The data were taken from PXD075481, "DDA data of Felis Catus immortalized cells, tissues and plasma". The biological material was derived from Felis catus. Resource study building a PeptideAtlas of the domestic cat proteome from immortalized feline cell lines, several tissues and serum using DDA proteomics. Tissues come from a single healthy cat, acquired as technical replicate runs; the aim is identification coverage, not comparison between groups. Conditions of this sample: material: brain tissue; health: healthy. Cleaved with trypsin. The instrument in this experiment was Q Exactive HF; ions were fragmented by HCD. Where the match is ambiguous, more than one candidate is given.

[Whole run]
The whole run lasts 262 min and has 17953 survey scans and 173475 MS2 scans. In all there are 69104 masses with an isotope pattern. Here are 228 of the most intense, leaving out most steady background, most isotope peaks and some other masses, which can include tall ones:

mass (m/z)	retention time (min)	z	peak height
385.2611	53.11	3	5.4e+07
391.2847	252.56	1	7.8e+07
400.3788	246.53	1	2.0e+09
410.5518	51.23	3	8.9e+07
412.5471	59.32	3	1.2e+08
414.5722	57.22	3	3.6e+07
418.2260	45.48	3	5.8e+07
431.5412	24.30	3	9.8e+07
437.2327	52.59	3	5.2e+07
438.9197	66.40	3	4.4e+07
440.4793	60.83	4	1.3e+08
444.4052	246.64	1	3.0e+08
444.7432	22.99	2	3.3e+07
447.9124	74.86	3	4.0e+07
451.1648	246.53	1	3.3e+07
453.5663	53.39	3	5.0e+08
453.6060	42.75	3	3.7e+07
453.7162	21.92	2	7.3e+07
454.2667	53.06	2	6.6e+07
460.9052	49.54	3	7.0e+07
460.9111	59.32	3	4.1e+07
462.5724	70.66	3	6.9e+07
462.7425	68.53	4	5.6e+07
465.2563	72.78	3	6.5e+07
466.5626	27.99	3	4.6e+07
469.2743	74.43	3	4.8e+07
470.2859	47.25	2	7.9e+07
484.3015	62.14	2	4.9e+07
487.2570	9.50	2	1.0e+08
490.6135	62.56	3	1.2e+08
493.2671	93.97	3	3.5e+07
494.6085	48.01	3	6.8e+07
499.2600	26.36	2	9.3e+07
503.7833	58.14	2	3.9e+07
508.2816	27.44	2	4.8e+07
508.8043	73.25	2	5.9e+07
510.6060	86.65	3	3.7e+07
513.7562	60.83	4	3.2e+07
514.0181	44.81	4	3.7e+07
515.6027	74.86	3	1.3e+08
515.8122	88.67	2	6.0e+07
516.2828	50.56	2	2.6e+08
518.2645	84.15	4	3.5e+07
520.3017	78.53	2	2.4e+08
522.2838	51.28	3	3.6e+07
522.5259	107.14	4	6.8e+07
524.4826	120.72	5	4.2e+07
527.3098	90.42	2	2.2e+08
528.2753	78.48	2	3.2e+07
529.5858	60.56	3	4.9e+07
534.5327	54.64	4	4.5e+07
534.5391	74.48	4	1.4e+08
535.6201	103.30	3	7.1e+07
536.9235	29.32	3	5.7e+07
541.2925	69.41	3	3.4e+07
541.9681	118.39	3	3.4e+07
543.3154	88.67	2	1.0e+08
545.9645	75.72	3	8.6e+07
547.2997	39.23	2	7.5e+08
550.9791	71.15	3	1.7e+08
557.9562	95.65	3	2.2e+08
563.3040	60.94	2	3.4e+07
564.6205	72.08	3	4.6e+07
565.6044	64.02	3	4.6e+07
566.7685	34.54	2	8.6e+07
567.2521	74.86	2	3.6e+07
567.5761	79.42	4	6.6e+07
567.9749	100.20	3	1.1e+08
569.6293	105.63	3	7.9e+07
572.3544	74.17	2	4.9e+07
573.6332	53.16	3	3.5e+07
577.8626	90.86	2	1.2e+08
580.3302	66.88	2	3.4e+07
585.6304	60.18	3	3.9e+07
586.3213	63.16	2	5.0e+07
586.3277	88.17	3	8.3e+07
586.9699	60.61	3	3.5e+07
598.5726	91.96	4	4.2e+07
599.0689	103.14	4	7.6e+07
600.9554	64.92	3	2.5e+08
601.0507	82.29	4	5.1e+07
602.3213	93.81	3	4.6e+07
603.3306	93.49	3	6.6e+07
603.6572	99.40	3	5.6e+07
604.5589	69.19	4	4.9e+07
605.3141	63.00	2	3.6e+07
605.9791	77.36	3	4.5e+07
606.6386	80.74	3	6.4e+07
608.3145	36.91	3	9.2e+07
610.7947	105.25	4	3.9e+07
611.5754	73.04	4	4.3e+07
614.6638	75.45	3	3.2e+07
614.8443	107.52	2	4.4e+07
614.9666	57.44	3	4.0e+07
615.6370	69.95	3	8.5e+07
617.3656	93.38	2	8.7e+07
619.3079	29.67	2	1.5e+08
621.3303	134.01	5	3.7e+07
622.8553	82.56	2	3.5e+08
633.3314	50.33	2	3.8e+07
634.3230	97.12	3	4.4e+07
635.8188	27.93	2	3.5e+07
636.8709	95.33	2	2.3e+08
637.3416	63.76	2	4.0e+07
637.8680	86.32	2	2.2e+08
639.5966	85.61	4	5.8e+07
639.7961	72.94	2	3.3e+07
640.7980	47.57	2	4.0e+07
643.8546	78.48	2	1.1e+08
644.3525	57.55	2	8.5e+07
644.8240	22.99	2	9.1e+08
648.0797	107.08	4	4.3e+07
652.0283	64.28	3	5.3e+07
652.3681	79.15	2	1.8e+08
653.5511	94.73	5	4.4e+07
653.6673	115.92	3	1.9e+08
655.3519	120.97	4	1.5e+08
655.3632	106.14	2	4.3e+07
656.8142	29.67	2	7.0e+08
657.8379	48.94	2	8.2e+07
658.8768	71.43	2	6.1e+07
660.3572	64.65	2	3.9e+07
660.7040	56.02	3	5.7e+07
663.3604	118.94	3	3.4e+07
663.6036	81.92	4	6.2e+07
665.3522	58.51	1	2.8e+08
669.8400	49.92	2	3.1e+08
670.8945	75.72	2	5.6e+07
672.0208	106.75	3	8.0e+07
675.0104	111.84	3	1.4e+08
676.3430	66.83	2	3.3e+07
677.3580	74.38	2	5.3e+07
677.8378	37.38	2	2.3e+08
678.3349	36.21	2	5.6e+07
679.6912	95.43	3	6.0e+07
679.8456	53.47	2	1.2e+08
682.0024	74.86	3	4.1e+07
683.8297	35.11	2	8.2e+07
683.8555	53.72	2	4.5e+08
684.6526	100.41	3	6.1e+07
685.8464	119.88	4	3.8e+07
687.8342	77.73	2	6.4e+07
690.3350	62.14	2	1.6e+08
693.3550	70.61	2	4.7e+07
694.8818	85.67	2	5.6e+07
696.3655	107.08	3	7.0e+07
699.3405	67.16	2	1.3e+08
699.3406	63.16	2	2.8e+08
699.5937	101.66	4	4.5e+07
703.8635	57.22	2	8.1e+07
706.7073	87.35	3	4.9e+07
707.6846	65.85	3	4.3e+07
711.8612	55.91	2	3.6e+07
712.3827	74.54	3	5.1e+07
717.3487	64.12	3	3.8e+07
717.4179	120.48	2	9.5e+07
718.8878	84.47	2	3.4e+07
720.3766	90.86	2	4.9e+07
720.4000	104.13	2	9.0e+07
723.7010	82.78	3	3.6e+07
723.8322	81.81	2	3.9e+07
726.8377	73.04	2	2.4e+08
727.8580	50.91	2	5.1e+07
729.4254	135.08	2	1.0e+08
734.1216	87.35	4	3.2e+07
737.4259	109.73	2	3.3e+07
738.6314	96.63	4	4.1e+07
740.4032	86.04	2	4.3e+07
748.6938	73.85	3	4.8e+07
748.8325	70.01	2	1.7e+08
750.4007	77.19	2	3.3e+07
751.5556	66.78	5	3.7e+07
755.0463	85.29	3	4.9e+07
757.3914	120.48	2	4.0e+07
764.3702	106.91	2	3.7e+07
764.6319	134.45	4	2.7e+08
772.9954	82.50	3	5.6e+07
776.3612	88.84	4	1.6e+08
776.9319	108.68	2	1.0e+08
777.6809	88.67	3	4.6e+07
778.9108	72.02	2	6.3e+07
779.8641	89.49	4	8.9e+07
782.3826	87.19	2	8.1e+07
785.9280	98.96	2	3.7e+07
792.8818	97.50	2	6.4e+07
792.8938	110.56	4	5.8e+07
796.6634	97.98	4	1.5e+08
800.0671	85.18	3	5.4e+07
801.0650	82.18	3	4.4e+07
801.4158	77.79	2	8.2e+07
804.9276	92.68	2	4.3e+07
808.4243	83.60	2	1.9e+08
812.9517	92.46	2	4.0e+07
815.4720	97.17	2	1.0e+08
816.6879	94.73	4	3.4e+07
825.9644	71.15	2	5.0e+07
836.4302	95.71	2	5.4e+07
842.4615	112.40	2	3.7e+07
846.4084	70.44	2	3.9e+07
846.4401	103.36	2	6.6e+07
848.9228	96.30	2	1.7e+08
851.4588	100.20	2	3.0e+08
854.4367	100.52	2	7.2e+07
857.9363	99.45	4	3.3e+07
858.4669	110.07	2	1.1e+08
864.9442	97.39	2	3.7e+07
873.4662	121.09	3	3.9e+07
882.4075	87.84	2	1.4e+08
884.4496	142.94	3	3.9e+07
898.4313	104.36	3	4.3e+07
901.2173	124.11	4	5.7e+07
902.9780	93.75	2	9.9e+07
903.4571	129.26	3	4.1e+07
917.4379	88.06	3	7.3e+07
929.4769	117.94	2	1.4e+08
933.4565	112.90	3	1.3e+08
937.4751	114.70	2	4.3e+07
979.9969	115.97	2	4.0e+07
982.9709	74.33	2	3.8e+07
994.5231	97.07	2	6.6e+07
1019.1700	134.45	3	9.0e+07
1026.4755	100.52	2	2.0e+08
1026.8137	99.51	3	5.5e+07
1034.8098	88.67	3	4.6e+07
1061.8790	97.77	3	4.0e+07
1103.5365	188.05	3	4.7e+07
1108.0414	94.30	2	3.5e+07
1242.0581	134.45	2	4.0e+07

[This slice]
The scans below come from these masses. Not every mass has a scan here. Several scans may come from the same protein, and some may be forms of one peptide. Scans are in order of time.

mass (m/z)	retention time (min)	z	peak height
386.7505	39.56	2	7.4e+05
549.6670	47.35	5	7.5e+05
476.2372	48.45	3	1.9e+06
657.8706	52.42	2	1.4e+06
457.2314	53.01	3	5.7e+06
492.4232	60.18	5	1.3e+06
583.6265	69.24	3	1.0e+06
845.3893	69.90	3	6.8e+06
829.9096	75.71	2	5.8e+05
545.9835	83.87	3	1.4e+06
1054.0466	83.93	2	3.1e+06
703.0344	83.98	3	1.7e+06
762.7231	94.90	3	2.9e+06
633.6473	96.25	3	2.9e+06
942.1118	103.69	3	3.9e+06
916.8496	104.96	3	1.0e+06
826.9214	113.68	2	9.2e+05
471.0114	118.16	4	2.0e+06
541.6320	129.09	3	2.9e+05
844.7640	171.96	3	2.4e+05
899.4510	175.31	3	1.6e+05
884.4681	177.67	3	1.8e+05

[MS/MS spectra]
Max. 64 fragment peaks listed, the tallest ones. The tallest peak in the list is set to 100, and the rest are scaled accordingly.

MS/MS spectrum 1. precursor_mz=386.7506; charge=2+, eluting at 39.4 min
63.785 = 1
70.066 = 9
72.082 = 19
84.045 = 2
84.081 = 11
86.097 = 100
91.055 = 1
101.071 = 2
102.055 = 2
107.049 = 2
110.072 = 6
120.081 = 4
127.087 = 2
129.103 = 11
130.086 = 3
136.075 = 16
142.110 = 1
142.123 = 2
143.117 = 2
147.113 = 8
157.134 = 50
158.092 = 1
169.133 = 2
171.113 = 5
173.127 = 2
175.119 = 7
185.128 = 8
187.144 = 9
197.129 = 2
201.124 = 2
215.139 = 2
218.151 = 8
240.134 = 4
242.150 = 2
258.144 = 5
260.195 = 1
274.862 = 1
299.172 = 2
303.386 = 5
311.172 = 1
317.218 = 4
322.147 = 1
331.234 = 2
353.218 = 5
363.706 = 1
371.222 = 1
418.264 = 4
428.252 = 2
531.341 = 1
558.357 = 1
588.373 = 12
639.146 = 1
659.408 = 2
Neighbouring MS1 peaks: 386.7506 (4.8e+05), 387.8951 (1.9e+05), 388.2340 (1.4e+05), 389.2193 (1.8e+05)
Identified fragments: imm L/I 86.10 | a2+ 157.13 | y6+ 588.37 | imm K-NH3 84.08 | y1-H2O+ 129.10 | y1+ 147.11 | y2+ 218.15 | b2+ 185.13 | int GIS 258.14 | int IG 171.11 | y4+ 418.26 | int GIS-H2O 240.13 | y1-NH3+ 130.09 | b3+ 242.15 | int IG-CO 143.12 | y2-NH3+ 201.12 | y3+ 331.23
Sequences that fit:
1) AIGISLAK (98%)
Protein: AU RNA binding methylglutaconyl-CoA hydratase (AUH, A0ABI7WX74)

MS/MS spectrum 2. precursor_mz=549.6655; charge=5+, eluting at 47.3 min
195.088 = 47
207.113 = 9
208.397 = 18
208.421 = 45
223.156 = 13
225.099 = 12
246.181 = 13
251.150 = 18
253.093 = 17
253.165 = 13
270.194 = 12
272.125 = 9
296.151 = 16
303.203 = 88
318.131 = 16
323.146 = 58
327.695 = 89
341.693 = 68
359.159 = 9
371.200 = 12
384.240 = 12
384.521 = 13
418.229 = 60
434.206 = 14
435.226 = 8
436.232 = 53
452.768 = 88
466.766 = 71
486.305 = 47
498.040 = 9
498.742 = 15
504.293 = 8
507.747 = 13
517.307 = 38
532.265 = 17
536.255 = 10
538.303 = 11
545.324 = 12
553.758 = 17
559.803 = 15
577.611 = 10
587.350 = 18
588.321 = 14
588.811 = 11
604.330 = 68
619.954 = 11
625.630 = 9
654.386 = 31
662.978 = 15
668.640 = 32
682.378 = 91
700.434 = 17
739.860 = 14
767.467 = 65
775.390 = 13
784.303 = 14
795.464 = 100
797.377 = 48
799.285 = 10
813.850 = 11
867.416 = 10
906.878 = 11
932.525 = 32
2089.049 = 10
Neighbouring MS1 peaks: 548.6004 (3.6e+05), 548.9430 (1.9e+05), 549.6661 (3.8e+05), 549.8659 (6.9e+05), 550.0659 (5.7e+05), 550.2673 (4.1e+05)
Identified fragments: b6+ 795.46 | b5+ 682.38 | y3+ 303.20 | b7++ 466.77 | y6+ 604.33 | b5++ 341.69 | a6+ 767.47 | y4+ 418.23 | b13++ 797.38 | int HG 195.09 | y5+ 517.31 | b7+ 932.53 | b17+++ 668.64 | a5+ 654.39 | int HL 251.15 | int DH 253.09 | b8++ 559.80 | y10-H2O++ 498.74 | b12++ 739.86 | b9++ 588.32 | int HL-CO 223.16 | y2+ 246.18 | y11+++ 384.52 | b2-NH3+ 253.17 | y10++ 507.75 | b4+ 545.32 | b2+ 270.19 | int HS 225.10 | y7++ 371.20 | y16++ 813.85 | y17++ 906.88 | b14+++ 577.61 | b16+++ 625.63 | int SVDG 359.16 | int VDG 272.13
Sequences that fit:
1) LRQFHLHWGTSDDHGSEHSVDGVK (99%)
Protein: Carbonic anhydrase (CA3, A0ABI7XYG0)

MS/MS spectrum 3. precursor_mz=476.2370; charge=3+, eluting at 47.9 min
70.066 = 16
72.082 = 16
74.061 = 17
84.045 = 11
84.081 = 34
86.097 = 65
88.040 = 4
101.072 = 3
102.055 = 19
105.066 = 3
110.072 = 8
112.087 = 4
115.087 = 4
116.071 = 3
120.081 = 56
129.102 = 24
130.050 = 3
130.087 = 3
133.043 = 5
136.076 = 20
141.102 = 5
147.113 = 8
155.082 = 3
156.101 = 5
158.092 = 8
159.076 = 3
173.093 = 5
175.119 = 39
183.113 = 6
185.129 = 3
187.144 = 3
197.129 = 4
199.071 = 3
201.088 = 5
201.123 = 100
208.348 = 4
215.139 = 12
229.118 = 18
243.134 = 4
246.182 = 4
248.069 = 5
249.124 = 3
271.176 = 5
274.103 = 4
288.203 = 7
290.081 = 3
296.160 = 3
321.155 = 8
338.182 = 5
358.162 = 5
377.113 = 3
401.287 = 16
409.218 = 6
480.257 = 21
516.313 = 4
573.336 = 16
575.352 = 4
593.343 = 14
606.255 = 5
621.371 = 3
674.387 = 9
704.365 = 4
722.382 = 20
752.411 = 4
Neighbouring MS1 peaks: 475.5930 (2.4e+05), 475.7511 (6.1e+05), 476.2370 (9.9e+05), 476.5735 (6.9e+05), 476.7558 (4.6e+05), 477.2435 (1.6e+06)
Identified fragments: imm L/I 86.10 | imm F 120.08 | y1+ 175.12 | imm K-NH3 84.08 | imm E 102.06 | imm T 74.06 | y5+ 573.34 | y3+ 401.29 | imm E-H2O 84.05 | y6+ 674.39 | y1-NH3+ 158.09 | y2+ 288.20 | b5+ 606.26 | imm C(cam) 133.04 | y2-NH3+ 271.18 | int TGD 274.10 | imm D 88.04 | y4+ 516.31 | imm R-NH3 112.09 | int SC(cam)E 377.11
Sequences that fit:
1) KTSC(cam)EFTGDILR (99%)
Protein: V-type proton ATPase subunit B, brain isoform (PGM1, A0ABI7ZMF7)

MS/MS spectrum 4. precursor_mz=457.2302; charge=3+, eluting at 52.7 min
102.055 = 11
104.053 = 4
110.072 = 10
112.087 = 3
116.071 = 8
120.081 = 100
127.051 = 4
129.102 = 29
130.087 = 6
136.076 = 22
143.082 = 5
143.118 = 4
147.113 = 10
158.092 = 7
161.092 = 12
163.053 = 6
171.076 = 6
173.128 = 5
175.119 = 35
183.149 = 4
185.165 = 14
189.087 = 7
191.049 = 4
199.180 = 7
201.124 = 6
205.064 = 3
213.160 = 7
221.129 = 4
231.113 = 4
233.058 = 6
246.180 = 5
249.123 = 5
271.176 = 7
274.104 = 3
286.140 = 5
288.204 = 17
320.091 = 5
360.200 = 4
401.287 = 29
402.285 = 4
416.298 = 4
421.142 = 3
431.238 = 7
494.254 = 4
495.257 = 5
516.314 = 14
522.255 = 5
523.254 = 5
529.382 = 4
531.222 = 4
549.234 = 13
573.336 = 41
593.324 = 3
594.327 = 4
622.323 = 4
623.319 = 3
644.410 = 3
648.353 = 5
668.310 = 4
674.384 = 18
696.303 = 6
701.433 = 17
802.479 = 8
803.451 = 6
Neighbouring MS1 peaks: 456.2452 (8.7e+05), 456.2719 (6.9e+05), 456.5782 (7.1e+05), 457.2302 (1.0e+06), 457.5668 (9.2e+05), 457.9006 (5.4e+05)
Relative to scan 3, this peptide measures about 57.02 Da lighter. Recurring here: scan 3's y1+, y2+, y3+, y4+, y5+ and y6+. Shifted by that mass: scan 3's b5+ to 549.23.
Identified fragments: imm F 120.08 | y5+ 573.34 | y1+ 175.12 | y3+ 401.29 | y6+ 674.38 | y2+ 288.20 | y4+ 516.31 | b5+ 549.23 | int TS-CO 161.09 | imm E 102.06 | y2-NH3+ 271.18 | y1-NH3+ 158.09 | int TS 189.09 | int SC-CO 163.05 | b6+ 696.30 | int TS-H2O 171.08 | int CE 233.06 | int FT 249.12 | int GDI 286.14 | int SCE 320.09 | int SC 191.05 | a6+ 668.31 | int FT-CO 221.13 | b5-H2O+ 531.22 | int FT-H2O 231.11 | int TSCE 421.14 | int TGD 274.10 | int CE-CO 205.06 | imm R-NH3 112.09
Sequences that fit:
1) KTSCEFTGDILR (99%)
Protein: V-type proton ATPase subunit B, brain isoform (PGM1, A0ABI7ZMF7)

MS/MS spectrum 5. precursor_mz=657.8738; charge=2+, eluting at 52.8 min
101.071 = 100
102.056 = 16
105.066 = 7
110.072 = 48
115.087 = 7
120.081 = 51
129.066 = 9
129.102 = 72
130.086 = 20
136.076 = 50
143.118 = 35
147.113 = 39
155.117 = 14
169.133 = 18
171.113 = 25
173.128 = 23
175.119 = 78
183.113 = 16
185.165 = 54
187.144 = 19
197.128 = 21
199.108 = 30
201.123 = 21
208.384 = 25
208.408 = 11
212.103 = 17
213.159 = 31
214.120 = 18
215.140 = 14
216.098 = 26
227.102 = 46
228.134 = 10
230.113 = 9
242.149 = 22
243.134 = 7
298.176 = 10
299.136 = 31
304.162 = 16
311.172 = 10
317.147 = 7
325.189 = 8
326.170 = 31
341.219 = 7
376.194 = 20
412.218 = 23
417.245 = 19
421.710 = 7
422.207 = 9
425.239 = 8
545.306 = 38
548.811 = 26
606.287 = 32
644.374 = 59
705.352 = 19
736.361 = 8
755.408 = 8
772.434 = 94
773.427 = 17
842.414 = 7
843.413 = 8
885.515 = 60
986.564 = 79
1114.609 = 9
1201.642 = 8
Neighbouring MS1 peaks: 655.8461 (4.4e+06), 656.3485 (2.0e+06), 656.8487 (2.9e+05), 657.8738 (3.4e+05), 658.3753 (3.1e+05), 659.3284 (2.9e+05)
Identified fragments: imm Q 101.07 | y6+ 772.43 | y8+ 986.56 | y1+ 175.12 | y7+ 885.52 | y5+ 644.37 | y4+ 545.31 | int SQT-H2O 299.14 | y9-H2O++ 548.81 | b4-H2O+ 412.22 | a2+ 173.13 | b2+ 201.12 | y3+ 417.25 | y2+ 304.16 | imm E 102.06 | b2-H2O+ 183.11 | b3-H2O+ 311.17 | y9+ 1114.61 | y6-NH3+ 755.41 | y10+ 1201.64 | int LQV 341.22 | int SQT 317.15
Sequences that fit:
1) LSQTLQVQLER (99%)
Protein: Rabaptin, RAB GTPase binding effector protein 1 (RABEP1, A0ABI7YL31)

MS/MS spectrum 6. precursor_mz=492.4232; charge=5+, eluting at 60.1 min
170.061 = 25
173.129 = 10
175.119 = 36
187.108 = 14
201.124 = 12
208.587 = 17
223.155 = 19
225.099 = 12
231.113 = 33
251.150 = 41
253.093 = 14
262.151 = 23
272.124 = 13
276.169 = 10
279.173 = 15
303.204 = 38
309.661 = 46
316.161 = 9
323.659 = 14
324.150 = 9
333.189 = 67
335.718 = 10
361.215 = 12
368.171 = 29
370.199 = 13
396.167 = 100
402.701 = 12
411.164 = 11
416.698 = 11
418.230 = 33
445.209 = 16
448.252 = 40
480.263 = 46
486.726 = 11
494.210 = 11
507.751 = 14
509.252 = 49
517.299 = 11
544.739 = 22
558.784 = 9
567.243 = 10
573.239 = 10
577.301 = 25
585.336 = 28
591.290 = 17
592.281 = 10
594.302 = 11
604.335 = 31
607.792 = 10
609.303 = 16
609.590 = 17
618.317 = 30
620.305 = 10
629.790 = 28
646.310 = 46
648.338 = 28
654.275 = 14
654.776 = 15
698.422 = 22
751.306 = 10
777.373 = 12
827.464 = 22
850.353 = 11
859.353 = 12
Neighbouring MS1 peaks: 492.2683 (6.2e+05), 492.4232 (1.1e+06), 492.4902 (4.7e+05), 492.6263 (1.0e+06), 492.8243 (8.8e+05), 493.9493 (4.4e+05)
Against scan 2, this peptide measures about 286.21 Da lighter. Recurring here: that scan's y3+, y4+, y5+, y6+ and y10++. Shifted by that mass, divided by the ion's charge: that scan's b5+ to 396.17 (b3+ here), b6+ to 509.25 (b4+ here), b7+ to 646.31 (b5+ here), b7++ to 323.66 (b5++ here), b8++ to 416.70 (b6++ here).
Identified fragments: b3+ 396.17 | b4+ 509.25 | b5+ 646.31 | y3+ 303.20 | a2+ 231.11 | y4+ 418.23 | y6+ 604.34 | a5+ 618.32 | a3+ 368.17 | b7++ 445.21 | b11++ isotope 654.78 | b11++ 654.28 | y10++ 507.75 | b5++ 323.66 | int VDG 272.12 | b15++ 859.35 | b15-H2O++ 850.35 | y5+ 517.30 | int HGSE 411.16 | b6++ 416.70 | b8-H2O++ 486.73 | b15+++ 573.24
Sequences that fit:
1) (pyro)-QFHLHWGTSDDHGSEHSVDGVK (99%)
Protein: Carbonic anhydrase (CA3, A0ABI7XYG0)

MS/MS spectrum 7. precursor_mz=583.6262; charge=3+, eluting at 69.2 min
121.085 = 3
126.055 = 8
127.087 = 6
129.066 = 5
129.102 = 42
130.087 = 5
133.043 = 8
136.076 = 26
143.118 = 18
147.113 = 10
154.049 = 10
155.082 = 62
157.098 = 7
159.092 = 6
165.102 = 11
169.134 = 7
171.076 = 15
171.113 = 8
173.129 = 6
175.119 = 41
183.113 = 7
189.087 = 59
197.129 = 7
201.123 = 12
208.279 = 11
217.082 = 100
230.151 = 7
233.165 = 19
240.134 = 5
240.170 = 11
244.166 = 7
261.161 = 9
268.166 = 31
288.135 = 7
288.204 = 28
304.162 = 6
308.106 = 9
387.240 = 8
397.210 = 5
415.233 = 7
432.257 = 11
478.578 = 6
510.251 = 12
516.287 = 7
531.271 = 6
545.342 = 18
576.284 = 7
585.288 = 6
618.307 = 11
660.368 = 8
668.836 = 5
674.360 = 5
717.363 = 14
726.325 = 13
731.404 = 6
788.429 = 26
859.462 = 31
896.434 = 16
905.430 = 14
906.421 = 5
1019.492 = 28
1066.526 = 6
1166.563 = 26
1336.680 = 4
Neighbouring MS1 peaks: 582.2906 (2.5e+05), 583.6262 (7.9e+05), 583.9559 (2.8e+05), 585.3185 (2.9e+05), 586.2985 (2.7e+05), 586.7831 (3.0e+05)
Identified fragments: b2+ 217.08 | int PG 155.08 | a2+ 189.09 | y1+ 175.12 | int PGI 268.17 | y8+ 859.46 | y9+ 1019.49 | y7+ 788.43 | y10+ 1166.56 | int IF-CO 233.17 | int GI-CO 143.12 | y4+ 545.34 | y13++ 717.36 | y9++ 510.25 | y3+ 432.26 | int FC(cam) 308.11 | int IF 261.16 | y5+ 660.37 | int GI 171.11 | imm C(cam) 133.04 | y3-NH3+ 415.23 | int VP-CO 169.13 | int VP 197.13 | y13+++ 478.58 | int PG-CO 127.09 | y2+ 304.16 | y6+ 731.40 | y12++ 668.84 | int AG 129.07 | y12+ 1336.68
Sequences that fit:
1) SEVPGIFC(cam)AGADLKER (99%)
Protein: AU RNA binding methylglutaconyl-CoA hydratase (AUH, A0ABI7WX74)

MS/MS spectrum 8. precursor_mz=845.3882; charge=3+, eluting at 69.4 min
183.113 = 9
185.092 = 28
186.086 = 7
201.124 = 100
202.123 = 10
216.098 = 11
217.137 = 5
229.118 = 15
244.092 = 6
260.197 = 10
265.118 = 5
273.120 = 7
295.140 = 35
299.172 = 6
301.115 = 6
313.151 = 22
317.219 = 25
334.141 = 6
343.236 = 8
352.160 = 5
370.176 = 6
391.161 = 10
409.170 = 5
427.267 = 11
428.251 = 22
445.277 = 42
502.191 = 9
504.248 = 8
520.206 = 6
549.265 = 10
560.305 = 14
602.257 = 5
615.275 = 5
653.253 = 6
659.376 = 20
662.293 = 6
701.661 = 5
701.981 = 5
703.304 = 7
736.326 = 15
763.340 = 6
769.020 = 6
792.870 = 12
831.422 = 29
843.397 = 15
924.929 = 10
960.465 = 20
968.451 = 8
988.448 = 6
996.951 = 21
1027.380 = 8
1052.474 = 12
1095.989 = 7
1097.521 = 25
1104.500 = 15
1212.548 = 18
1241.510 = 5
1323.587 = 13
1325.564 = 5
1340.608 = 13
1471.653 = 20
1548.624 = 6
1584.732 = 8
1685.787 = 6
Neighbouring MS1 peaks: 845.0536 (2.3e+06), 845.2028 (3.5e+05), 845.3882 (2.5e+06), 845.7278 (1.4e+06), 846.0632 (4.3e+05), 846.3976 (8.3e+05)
Identified fragments: a2+ 201.12 | y4+ 445.28 | int PSQ-H2O 295.14 | y8+ 831.42 | int PS 185.09 | y3+ 317.22 | y10+ 1097.52 | int PSQ 313.15 | y4-NH3+ 428.25 | y18++ 996.95 | y13+ 1471.65 | y9+ 960.47 | y6+ 659.38 | y11+ 1212.55 | y20++ 1104.50 | b2+ 229.12 | y13++ 736.33 | y15++ 843.40 | y5+ 560.31 | y12+ 1340.61 | y12-NH3+ 1323.59 | y14++ 792.87 | y19-NH3++ 1052.47 | y4-H2O+ 427.27 | int SQ 216.10 | y10++ 549.27 | y2+ 260.20 | y16++ 924.93 | y14+ 1584.73 | y17++ 968.45 | int SQG 273.12 | int QG 186.09 | y20-NH3++ 1095.99 | y15+ 1685.79 | int DQG 301.12 | int QD 244.09 | y21+++ 769.02 | y18-NH3++ 988.45 | int QGL 299.17 | y12-NH3++ 662.29 | int GSYT 409.17 | int YT 265.12
Sequences that fit:
1) DLPSQGSYTLMQDHEGDVDQGLK as its M+1 isotope (90%)
Protein: Microtubule-associated protein (MAPT, A0ABI7XG37)

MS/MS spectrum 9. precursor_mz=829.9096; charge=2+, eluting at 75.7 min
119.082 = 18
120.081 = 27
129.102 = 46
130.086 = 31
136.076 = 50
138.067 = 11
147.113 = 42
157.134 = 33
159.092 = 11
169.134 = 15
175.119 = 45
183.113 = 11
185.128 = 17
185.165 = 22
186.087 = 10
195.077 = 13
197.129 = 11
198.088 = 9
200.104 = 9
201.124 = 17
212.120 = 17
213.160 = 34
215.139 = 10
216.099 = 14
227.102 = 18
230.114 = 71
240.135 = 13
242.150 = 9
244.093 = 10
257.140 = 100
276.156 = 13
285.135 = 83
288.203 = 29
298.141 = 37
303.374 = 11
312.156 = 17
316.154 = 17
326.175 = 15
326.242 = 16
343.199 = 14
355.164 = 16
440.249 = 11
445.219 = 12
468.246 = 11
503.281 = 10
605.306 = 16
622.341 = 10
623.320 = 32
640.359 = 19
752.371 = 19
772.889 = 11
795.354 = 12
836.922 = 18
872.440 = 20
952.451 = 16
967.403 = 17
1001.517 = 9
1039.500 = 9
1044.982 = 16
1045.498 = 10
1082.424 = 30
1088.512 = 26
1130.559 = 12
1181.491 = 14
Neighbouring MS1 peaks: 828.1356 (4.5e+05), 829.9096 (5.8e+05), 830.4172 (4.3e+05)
Identified fragments: b2+ 230.11 | y1-H2O+ 129.10 | y1+ 147.11 | y1-NH3+ 130.09 | b3-NH3+ 326.18 | b3+ 343.20 | y10+ 1130.56 | imm W 159.09 | y4+ 503.28 | y9+ 1001.52 | b9-H2O+ 1039.50
Sequences that fit:
1) TQLWEAQAEVENIK (90%)
Protein: Rabaptin, RAB GTPase binding effector protein 1 (RABEP1, A0ABI7YL31)

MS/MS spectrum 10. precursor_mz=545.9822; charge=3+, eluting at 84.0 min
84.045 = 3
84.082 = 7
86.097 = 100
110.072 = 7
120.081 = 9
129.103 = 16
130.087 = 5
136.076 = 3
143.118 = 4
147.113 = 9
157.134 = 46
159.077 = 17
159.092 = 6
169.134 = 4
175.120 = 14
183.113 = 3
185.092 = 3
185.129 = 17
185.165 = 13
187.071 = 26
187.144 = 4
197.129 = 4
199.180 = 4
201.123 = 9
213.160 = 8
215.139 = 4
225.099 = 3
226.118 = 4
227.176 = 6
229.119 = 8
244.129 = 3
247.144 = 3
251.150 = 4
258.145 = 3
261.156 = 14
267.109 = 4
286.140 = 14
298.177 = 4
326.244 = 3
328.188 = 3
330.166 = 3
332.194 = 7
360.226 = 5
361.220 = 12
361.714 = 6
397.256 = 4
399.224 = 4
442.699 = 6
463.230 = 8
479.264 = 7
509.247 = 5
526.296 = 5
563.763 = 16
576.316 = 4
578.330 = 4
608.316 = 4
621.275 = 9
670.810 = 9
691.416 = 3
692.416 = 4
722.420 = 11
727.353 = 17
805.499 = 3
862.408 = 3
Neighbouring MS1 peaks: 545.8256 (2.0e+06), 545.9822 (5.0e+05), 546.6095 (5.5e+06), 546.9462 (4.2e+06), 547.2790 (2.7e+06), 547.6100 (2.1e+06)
Identified fragments: imm L/I 86.10 | y1-H2O+ 129.10 | y6+ 722.42 | y1+ 147.11 | a2+ 201.12 | b2+ 229.12 | int PVEH 463.23 | imm H 110.07 | imm K-NH3 84.08 | y6++ 361.71 | y1-NH3+ 130.09 | y4+ 526.30 | y3+ 397.26 | int PVEHI 576.32 | int DIT 330.17 | int TGV 258.15 | imm E-H2O 84.05
Sequences that fit:
1) LDITTLTGVPVEHIK (90%)
Protein: NADH dehydrogenase [ubiquinone] iron-sulfur protein 4, mitochondrial (NDUFS4, A0ABI7XQT1)
Further peaks fit a co-eluting peptide: DAVLLVFANK/2 at m/z 545.32, with b2+ 187.07 | y2+ 261.16 | b3+ 286.14 | y3+ 332.19 | b4+ 399.22 | y4+ 479.26 | y5+ 578.33 | y6+ 691.42

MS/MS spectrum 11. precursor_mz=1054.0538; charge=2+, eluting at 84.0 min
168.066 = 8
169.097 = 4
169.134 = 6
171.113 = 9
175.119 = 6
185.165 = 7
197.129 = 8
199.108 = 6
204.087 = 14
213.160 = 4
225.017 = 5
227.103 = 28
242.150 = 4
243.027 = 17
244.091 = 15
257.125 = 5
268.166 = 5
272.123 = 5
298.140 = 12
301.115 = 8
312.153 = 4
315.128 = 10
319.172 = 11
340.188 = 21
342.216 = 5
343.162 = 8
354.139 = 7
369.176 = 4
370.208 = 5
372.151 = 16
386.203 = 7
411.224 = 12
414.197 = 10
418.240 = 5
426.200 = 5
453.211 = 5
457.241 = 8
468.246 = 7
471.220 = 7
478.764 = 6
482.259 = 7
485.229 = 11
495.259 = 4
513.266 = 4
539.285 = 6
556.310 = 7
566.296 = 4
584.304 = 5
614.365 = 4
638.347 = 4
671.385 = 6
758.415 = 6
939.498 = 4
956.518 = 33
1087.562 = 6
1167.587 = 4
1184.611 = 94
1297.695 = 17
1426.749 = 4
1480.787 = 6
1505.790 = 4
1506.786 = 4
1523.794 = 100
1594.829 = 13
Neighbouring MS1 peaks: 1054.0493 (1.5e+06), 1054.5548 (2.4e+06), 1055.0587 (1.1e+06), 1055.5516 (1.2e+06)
Identified fragments: y15+ 1523.79 | y12+ 1184.61 | y10+ 956.52 | int PE 227.10 | int PEL 340.19 | y13+ 1297.70 | int N(deam)GA 244.09 | y16+ 1594.83 | int APE 298.14 | int APEL 411.22 | y3+ 319.17 | int N(deam)GAA 315.13 | b2+ 171.11 | int PV 197.13 | int VN(deam)GA 343.16 | int IV-CO 185.17 | a7+ 556.31 | y1+ 175.12 | int PT 199.11 | int PV-CO 169.13 | int PTSGPV 539.29 | y11+ 1087.56 | y8+ 758.42 | y7+ 671.39 | b7+ 584.30 | y4+ 418.24 | int VN(deam)G 272.12 | int AAPE 369.18 | b6+ 513.27 | int IV 213.16 | y12-NH3+ 1167.59 | int AP 169.10 | y15-H2O+ isotope 1506.79 | y14+ 1426.75 | y6+ 614.37 | b7-H2O+ 566.30 | y15-H2O+ 1505.79 | b6-H2O+ 495.26 | y10-NH3+ 939.50
Sequences that fit:
1) GIVN(deam)GAAPELPMPTSGPVVGSR (95%)
Protein: V-type proton ATPase subunit B, brain isoform (PGM1, A0ABI7ZMF7)

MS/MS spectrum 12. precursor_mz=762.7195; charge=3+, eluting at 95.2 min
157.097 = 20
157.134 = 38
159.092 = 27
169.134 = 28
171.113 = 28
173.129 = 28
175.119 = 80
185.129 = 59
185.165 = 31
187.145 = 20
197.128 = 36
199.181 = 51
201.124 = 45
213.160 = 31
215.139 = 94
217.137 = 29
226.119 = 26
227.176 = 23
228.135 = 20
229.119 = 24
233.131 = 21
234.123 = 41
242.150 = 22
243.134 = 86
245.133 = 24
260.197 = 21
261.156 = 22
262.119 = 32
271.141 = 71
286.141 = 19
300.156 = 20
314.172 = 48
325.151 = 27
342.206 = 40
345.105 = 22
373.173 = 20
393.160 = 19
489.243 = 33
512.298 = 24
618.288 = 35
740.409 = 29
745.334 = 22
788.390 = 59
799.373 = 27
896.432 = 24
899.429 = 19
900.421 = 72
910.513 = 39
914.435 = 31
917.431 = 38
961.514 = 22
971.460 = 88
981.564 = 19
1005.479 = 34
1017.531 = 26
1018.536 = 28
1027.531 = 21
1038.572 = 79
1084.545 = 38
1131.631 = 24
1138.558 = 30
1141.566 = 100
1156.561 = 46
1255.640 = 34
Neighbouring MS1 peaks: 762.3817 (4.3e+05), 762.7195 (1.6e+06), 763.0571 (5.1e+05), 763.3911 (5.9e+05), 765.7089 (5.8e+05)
Identified fragments: a2+ 215.14 | b2+ 243.13 | y8-NH3+ 900.42 | y7+ 788.39 | b10+ 1156.56 | y8+ 917.43 | y5+ 618.29 | b11+ 1255.64 | y4+ 489.24 | b8+ 914.44 | b10-H2O+ 1138.56 | b8-H2O+ 896.43 | y2+ 261.16 | b9+ 1027.53 | int GIE 300.16 | y8-H2O+ 899.43
Sequences that fit:
1) ELYLSHNGIEVIEGLENNNK as its M+1 isotope (90%)
Protein: Protein phosphatase 1 regulatory subunit 7 (PPP1R7, A0ABI7XGP7)
Further peaks fit a co-eluting peptide: VGNLGLATSFFNER/2 at m/z 762.89, with b2+ 157.10 | y1+ 175.12 | b3+ 271.14 | y6+ 799.37 | y8+ 971.46 | y9+ 1084.55 | y10+ 1141.57

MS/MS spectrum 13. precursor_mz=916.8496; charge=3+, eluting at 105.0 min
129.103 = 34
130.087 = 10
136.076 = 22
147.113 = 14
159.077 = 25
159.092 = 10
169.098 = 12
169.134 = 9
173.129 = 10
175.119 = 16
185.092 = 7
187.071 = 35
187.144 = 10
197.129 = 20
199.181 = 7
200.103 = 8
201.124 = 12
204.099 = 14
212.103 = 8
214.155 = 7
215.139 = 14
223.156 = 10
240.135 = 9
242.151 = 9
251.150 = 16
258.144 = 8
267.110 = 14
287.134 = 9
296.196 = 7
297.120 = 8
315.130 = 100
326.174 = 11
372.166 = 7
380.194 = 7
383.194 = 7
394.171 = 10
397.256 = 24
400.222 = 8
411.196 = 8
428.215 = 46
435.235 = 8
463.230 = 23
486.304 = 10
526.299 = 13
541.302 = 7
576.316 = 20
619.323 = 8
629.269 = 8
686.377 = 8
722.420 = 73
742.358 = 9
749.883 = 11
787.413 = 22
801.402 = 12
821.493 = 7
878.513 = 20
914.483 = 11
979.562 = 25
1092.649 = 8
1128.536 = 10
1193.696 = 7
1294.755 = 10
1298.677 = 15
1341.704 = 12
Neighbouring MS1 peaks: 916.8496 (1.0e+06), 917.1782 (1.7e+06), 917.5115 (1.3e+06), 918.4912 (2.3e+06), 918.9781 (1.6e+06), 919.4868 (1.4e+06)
Relative to scan 10, this peptide measures about 1112.60 Da heavier. The peaks in common include that scan's y1+, y3+, y4+ and y6+. Moved by the same mass: scan 10's b2+ to 1341.70 (b12+ here).
Identified fragments: b3+ 315.13 | y6+ 722.42 | b4+ 428.22 | b2+ 187.07 | y1-H2O+ 129.10 | a2+ 159.08 | y9+ 979.56 | y3+ 397.26 | int PVEH 463.23 | y8+ 878.51 | int VP 197.13 | int PVEHI 576.32 | int HI 251.15 | y1+ 147.11 | int IT 215.14 | int EH 267.11 | y4+ 526.30 | b12+ 1341.70 | int TV 201.12 | int PVE 326.17 | int IT-CO 187.14 | int HI-CO 223.16 | int TV-CO 173.13 | y12+ 1294.76 | y1-NH3+ 130.09 | int EK-H2O 240.14 | a3+ 287.13 | int QL 242.15 | int VP-CO 169.13 | int AQ 200.10 | y10+ 1092.65 | int EK 258.14 | b3-H2O+ 297.12 | a4+ 400.22 | b5+ 541.30 | int QL-CO 214.16 | y11+ 1193.70 | int EHI 380.19 | int VPV 296.20 | y7+ 821.49
Sequences that fit:
1) DAQLITVDEKLDITTLTGVPVEHIK (99%)
Protein: NADH dehydrogenase [ubiquinone] iron-sulfur protein 4, mitochondrial (NDUFS4, A0ABI7XQT1)
Further peaks fit a co-eluting peptide: AYHEQLSVAEITNAC(cam)FEPANQMVK/3 at m/z 917.43, with b3+ 372.17 | y5+ 619.32 | b5+ 629.27 | b6+ 742.36 | y7+ 787.41 | b10+ 1128.54

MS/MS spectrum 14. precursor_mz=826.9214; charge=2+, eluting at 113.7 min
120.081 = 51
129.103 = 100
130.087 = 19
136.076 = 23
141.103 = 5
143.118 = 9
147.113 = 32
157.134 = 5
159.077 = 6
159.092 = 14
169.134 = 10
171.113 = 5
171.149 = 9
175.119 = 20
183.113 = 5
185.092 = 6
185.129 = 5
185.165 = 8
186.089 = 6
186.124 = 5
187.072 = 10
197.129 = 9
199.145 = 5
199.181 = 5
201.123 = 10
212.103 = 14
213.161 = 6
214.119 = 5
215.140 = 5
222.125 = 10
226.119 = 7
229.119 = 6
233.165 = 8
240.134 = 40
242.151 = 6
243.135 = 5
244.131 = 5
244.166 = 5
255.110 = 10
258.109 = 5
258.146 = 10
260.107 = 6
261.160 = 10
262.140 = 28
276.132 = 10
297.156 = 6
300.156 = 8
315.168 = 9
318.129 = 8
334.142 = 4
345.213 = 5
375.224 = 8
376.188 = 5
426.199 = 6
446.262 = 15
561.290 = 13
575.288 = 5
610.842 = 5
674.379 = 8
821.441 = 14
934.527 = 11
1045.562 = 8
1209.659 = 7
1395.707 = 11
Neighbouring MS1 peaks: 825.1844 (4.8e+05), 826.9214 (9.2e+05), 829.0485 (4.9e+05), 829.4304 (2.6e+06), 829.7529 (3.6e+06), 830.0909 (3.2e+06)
Identified fragments: y1-H2O+ 129.10 | imm F 120.08 | b2-H2O+ 240.13 | y1+ 147.11 | y2+ 262.14 | y1-NH3+ 130.09 | y4+ 446.26 | y7+ 821.44 | y5+ 561.29 | y8+ 934.53 | y12+ 1395.71 | int LF 261.16 | int GE 187.07 | int LD-CO 201.12 | b2+ 258.15 | b3+ 315.17 | int LDA 300.16 | y3+ 375.22 | int LF-CO 233.17 | y6+ 674.38 | y9-NH3+ 1045.56 | y10+ 1209.66 | b3-H2O+ 297.16 | b4-H2O+ 426.20 | int GE-CO 159.08 | int LD 229.12 | int QL 242.15 | int AL-CO 157.13 | int FLD 376.19 | y2-H2O+ 244.13 | int KG 186.12 | int AL 185.13 | int GEF 334.14
Sequences that fit:
1) EKGEFQLFLDALDK (99%)
Protein: Carbonic anhydrase (CA3, A0ABI7XYG0)

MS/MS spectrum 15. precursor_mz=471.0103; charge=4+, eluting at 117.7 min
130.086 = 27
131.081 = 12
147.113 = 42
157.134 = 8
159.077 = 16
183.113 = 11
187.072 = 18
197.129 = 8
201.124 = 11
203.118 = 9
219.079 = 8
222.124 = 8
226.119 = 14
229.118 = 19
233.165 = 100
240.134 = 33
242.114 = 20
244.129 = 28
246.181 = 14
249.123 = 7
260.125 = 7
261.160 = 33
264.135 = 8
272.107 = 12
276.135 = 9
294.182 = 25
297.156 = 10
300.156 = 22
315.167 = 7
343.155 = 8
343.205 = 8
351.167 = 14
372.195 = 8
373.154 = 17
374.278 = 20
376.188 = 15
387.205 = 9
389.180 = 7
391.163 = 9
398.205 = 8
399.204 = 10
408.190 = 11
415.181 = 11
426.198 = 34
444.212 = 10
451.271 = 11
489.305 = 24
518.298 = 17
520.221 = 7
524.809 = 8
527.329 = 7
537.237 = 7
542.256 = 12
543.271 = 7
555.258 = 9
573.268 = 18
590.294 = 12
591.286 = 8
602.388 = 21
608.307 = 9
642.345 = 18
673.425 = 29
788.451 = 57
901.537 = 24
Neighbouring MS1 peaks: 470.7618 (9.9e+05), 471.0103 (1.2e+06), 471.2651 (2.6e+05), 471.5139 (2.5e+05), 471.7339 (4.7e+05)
Identified fragments: y7+ 788.45 | y1+ 147.11 | b4-H2O+ 426.20 | b2-H2O+ 240.13 | y6+ 673.43 | y1-NH3+ 130.09 | y8+ 901.54 | y4+ 489.31 | int LDA 300.16 | y5+ 602.39 | y3+ 374.28 | b5-H2O+ 573.27 | int FLD 376.19 | b6-H2O++ 351.17 | y2+ 246.18 | int DALD 415.18 | y8++ 451.27 | b3-H2O+ 297.16 | b4+ 444.21 | y9++ 524.81 | b5+ 591.29 | b3+ 315.17
Sequences that fit:
1) EKGEFQLFLDALDKVK as its M+1 isotope (95%)
Protein: Carbonic anhydrase (CA3, A0ABI7XYG0)

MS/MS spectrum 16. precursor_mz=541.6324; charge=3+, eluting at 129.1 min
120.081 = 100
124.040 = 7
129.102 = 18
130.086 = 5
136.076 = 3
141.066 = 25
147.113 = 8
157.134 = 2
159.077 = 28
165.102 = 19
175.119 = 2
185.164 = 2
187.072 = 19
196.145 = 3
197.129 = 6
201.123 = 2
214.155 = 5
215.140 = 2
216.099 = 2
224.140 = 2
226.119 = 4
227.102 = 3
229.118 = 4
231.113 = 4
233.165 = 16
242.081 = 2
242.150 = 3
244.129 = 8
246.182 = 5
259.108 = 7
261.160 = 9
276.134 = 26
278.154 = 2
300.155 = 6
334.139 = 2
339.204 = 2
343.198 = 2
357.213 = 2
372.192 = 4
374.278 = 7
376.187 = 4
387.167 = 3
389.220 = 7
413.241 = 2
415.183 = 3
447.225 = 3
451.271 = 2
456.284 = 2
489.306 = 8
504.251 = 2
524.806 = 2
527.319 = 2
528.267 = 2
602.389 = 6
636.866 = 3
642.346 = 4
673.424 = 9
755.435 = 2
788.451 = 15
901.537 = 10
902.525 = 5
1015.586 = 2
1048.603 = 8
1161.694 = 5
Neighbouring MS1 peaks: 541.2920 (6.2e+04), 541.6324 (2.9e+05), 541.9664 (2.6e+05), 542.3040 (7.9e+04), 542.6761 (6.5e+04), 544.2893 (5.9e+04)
Identified fragments: imm F 120.08 | a2+ 159.08 | int FQ 276.13 | b2+ 187.07 | y1-H2O+ 129.10 | int LF-CO 233.17 | y7+ 788.45 | y8+ 901.54 | y6+ 673.42 | int LF 261.16 | y1+ 147.11 | int DK 244.13 | y4+ 489.31 | y9+ 1048.60 | y3+ 374.28 | int FQL 389.22 | int LDA 300.16 | y5+ 602.39 | int QL-CO 214.16 | y10+ 1161.69 | y1-NH3+ 130.09 | y2+ 246.18 | int FLD 376.19 | int LD 229.12 | y11-NH3++ 636.87 | int QL 242.15 | int DALD 415.18 | int FLDA 447.23 | b3+ 334.14 | int DKV 343.20 | int LDK 357.21 | int LDKV 456.28 | int LD-CO 201.12 | y9++ 524.81 | y8++ 451.27 | int LDAL 413.24
Sequences that fit:
1) GEFQLFLDALDKVK (99%)
Protein: Carbonic anhydrase (CA3, A0ABI7XYG0)

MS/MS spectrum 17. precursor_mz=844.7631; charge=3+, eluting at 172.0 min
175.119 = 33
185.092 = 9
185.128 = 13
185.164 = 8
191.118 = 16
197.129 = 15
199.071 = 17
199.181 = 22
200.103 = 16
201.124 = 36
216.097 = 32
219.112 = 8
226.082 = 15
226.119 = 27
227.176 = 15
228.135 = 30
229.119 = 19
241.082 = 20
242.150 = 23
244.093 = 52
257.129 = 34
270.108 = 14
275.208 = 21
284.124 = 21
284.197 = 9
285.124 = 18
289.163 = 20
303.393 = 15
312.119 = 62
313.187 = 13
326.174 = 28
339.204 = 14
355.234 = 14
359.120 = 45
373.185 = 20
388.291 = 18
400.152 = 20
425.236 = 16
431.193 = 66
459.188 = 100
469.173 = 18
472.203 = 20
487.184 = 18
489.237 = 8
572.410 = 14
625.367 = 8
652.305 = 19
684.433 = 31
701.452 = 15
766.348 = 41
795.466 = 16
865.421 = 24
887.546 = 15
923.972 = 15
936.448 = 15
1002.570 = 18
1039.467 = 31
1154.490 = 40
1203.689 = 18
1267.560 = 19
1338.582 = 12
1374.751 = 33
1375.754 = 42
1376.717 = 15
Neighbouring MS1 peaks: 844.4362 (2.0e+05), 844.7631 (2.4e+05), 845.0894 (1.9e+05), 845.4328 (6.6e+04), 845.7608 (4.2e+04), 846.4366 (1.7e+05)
Identified fragments: y6+ 766.35 | y10+ 1154.49 | y1+ 175.12 | y9+ 1039.47 | y7+ 865.42 | y2+ 289.16 | y5+ 652.31 | b9+ 795.47 | y8+ 936.45 | b4+ 355.23 | b3+ 284.20 | y4+ 489.24 | b7+ 625.37
Sequences that fit:
1) IGIAAQALGISQAALDCAVNYAENR (99%)
Protein: short-chain acyl-CoA dehydrogenase (ACADS, A0ABI7YVI9)

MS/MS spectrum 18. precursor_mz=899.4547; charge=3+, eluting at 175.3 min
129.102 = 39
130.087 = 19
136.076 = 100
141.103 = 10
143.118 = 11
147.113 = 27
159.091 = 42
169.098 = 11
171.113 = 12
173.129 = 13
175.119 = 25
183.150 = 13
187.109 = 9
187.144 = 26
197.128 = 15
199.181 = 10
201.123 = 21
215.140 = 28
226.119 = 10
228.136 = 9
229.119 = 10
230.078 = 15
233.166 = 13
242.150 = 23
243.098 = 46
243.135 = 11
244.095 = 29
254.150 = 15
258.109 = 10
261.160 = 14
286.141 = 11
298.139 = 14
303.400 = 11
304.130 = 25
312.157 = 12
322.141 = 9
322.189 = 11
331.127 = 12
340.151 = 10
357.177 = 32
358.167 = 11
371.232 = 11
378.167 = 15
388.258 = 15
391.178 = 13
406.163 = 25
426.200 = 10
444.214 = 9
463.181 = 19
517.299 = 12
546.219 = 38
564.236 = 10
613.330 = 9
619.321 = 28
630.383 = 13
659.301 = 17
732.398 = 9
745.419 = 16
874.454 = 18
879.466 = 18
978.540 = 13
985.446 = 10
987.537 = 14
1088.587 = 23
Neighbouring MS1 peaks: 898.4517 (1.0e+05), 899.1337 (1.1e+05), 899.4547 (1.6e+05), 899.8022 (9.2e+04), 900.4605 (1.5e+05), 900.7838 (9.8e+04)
Identified fragments: y5+ 619.32 | y1+ 175.12 | y7+ 879.47 | y8+ 978.54 | b2+ 171.11 | b3+ 286.14 | a2+ 143.12 | y2+ 322.19 | y3++ 226.12 | b9+ 985.45 | y6+ 732.40
Sequences that fit:
1) VADQAELEEIAFDSSLVFIPAEFR (90%)
Protein: Collagen type VI alpha 3 chain (COL6A3, A0ABI7X184)

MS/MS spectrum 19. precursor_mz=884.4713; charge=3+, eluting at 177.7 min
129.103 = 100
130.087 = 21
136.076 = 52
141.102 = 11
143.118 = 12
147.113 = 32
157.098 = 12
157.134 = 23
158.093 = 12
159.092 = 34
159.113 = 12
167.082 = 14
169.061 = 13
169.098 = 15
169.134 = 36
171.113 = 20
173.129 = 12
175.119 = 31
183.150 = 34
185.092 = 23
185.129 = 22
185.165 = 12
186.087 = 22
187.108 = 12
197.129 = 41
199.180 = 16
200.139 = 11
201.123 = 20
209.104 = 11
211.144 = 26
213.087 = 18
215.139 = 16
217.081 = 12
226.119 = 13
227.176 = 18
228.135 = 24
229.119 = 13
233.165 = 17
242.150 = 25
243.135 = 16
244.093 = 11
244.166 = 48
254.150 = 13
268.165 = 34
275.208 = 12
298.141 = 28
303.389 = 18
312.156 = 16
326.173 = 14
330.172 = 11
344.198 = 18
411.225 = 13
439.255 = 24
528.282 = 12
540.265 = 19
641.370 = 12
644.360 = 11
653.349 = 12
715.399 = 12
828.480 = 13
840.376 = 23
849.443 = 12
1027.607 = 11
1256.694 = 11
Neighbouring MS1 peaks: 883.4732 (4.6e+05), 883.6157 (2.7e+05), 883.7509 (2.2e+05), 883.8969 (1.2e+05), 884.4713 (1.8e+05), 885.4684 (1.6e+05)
Identified fragments: y1-H2O+ 129.10 | y2+ 244.17 | y1+ 147.11 | b8+ 840.38 | b2+ 186.09 | y1-NH3+ 130.09 | b2-NH3+ 169.06 | y8+ 828.48 | y7+ 715.40 | a2+ 158.09 | y6+ 644.36
Sequences that fit:
1) NADPAELELMVPSPVFILAAESLPK (90%)
Protein: Collagen type VI alpha 3 chain (COL6A3, A0ABI7X184)

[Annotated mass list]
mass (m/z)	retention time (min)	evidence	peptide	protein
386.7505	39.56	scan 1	AIGISLAK	AUH
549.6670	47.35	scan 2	LRQFHLHWGTSDDHGSEHSVDGVK	CA3
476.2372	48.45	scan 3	KTSC(cam)EFTGDILR	PGM1
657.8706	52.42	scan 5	LSQTLQVQLER	RABEP1
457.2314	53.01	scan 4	KTSCEFTGDILR	PGM1
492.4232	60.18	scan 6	(pyro)-QFHLHWGTSDDHGSEHSVDGVK	CA3
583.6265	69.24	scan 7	SEVPGIFC(cam)AGADLKER	AUH
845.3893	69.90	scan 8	DLPSQGSYTLMQDHEGDVDQGLK as its M+1 isotope	MAPT
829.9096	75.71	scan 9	TQLWEAQAEVENIK	RABEP1
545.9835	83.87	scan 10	LDITTLTGVPVEHIK	NDUFS4
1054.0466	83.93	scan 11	GIVN(deam)GAAPELPMPTSGPVVGSR	PGM1
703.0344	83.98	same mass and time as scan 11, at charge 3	GIVN(deam)GAAPELPMPTSGPVVGSR	PGM1
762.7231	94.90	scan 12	ELYLSHNGIEVIEGLENNNK as its M+1 isotope	PPP1R7
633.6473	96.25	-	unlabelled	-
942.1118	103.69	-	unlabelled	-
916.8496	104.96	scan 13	DAQLITVDEKLDITTLTGVPVEHIK	NDUFS4
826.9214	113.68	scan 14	EKGEFQLFLDALDK	CA3
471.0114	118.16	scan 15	EKGEFQLFLDALDKVK as its M+1 isotope	CA3
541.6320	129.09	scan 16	GEFQLFLDALDKVK	CA3
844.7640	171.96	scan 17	IGIAAQALGISQAALDCAVNYAENR	ACADS
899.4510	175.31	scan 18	VADQAELEEIAFDSSLVFIPAEFR	COL6A3
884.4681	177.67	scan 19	NADPAELELMVPSPVFILAAESLPK	COL6A3

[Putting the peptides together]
- Scans 1 and 7: 2 peptides of AU RNA binding methylglutaconyl-CoA hydratase (AUH, A0ABI7WX74). These scans cover residues 131-146 and 227-234 of its 339 residues.
- Scans 2, 6, 14, 15 and 16: 5 peptides of Carbonic anhydrase (CA3, A0ABI7XYG0). These scans cover residues 90-113 and 152-167 of its 260 residues.
- Scans 3, 4 and 11: 2 peptides of V-type proton ATPase subunit B, brain isoform (PGM1, A0ABI7ZMF7). These scans cover residues 149-170 and 267-278 of its 669 residues.
- Scans 5 and 9: 2 peptides of Rabaptin, RAB GTPase binding effector protein 1 (RABEP1, A0ABI7YL31). These scans cover residues 180-193 and 930-940 of its 968 residues.
- Scans 10 and 13: 2 peptides of NADH dehydrogenase [ubiquinone] iron-sulfur protein 4, mitochondrial (NDUFS4, A0ABI7XQT1). These scans cover residues 49-73 of its 220 residues.
- Scans 18 and 19: 2 peptides of Collagen type VI alpha 3 chain (COL6A3, A0ABI7X184). These scans cover residues 380-403 and 771-795 of its 2972 residues.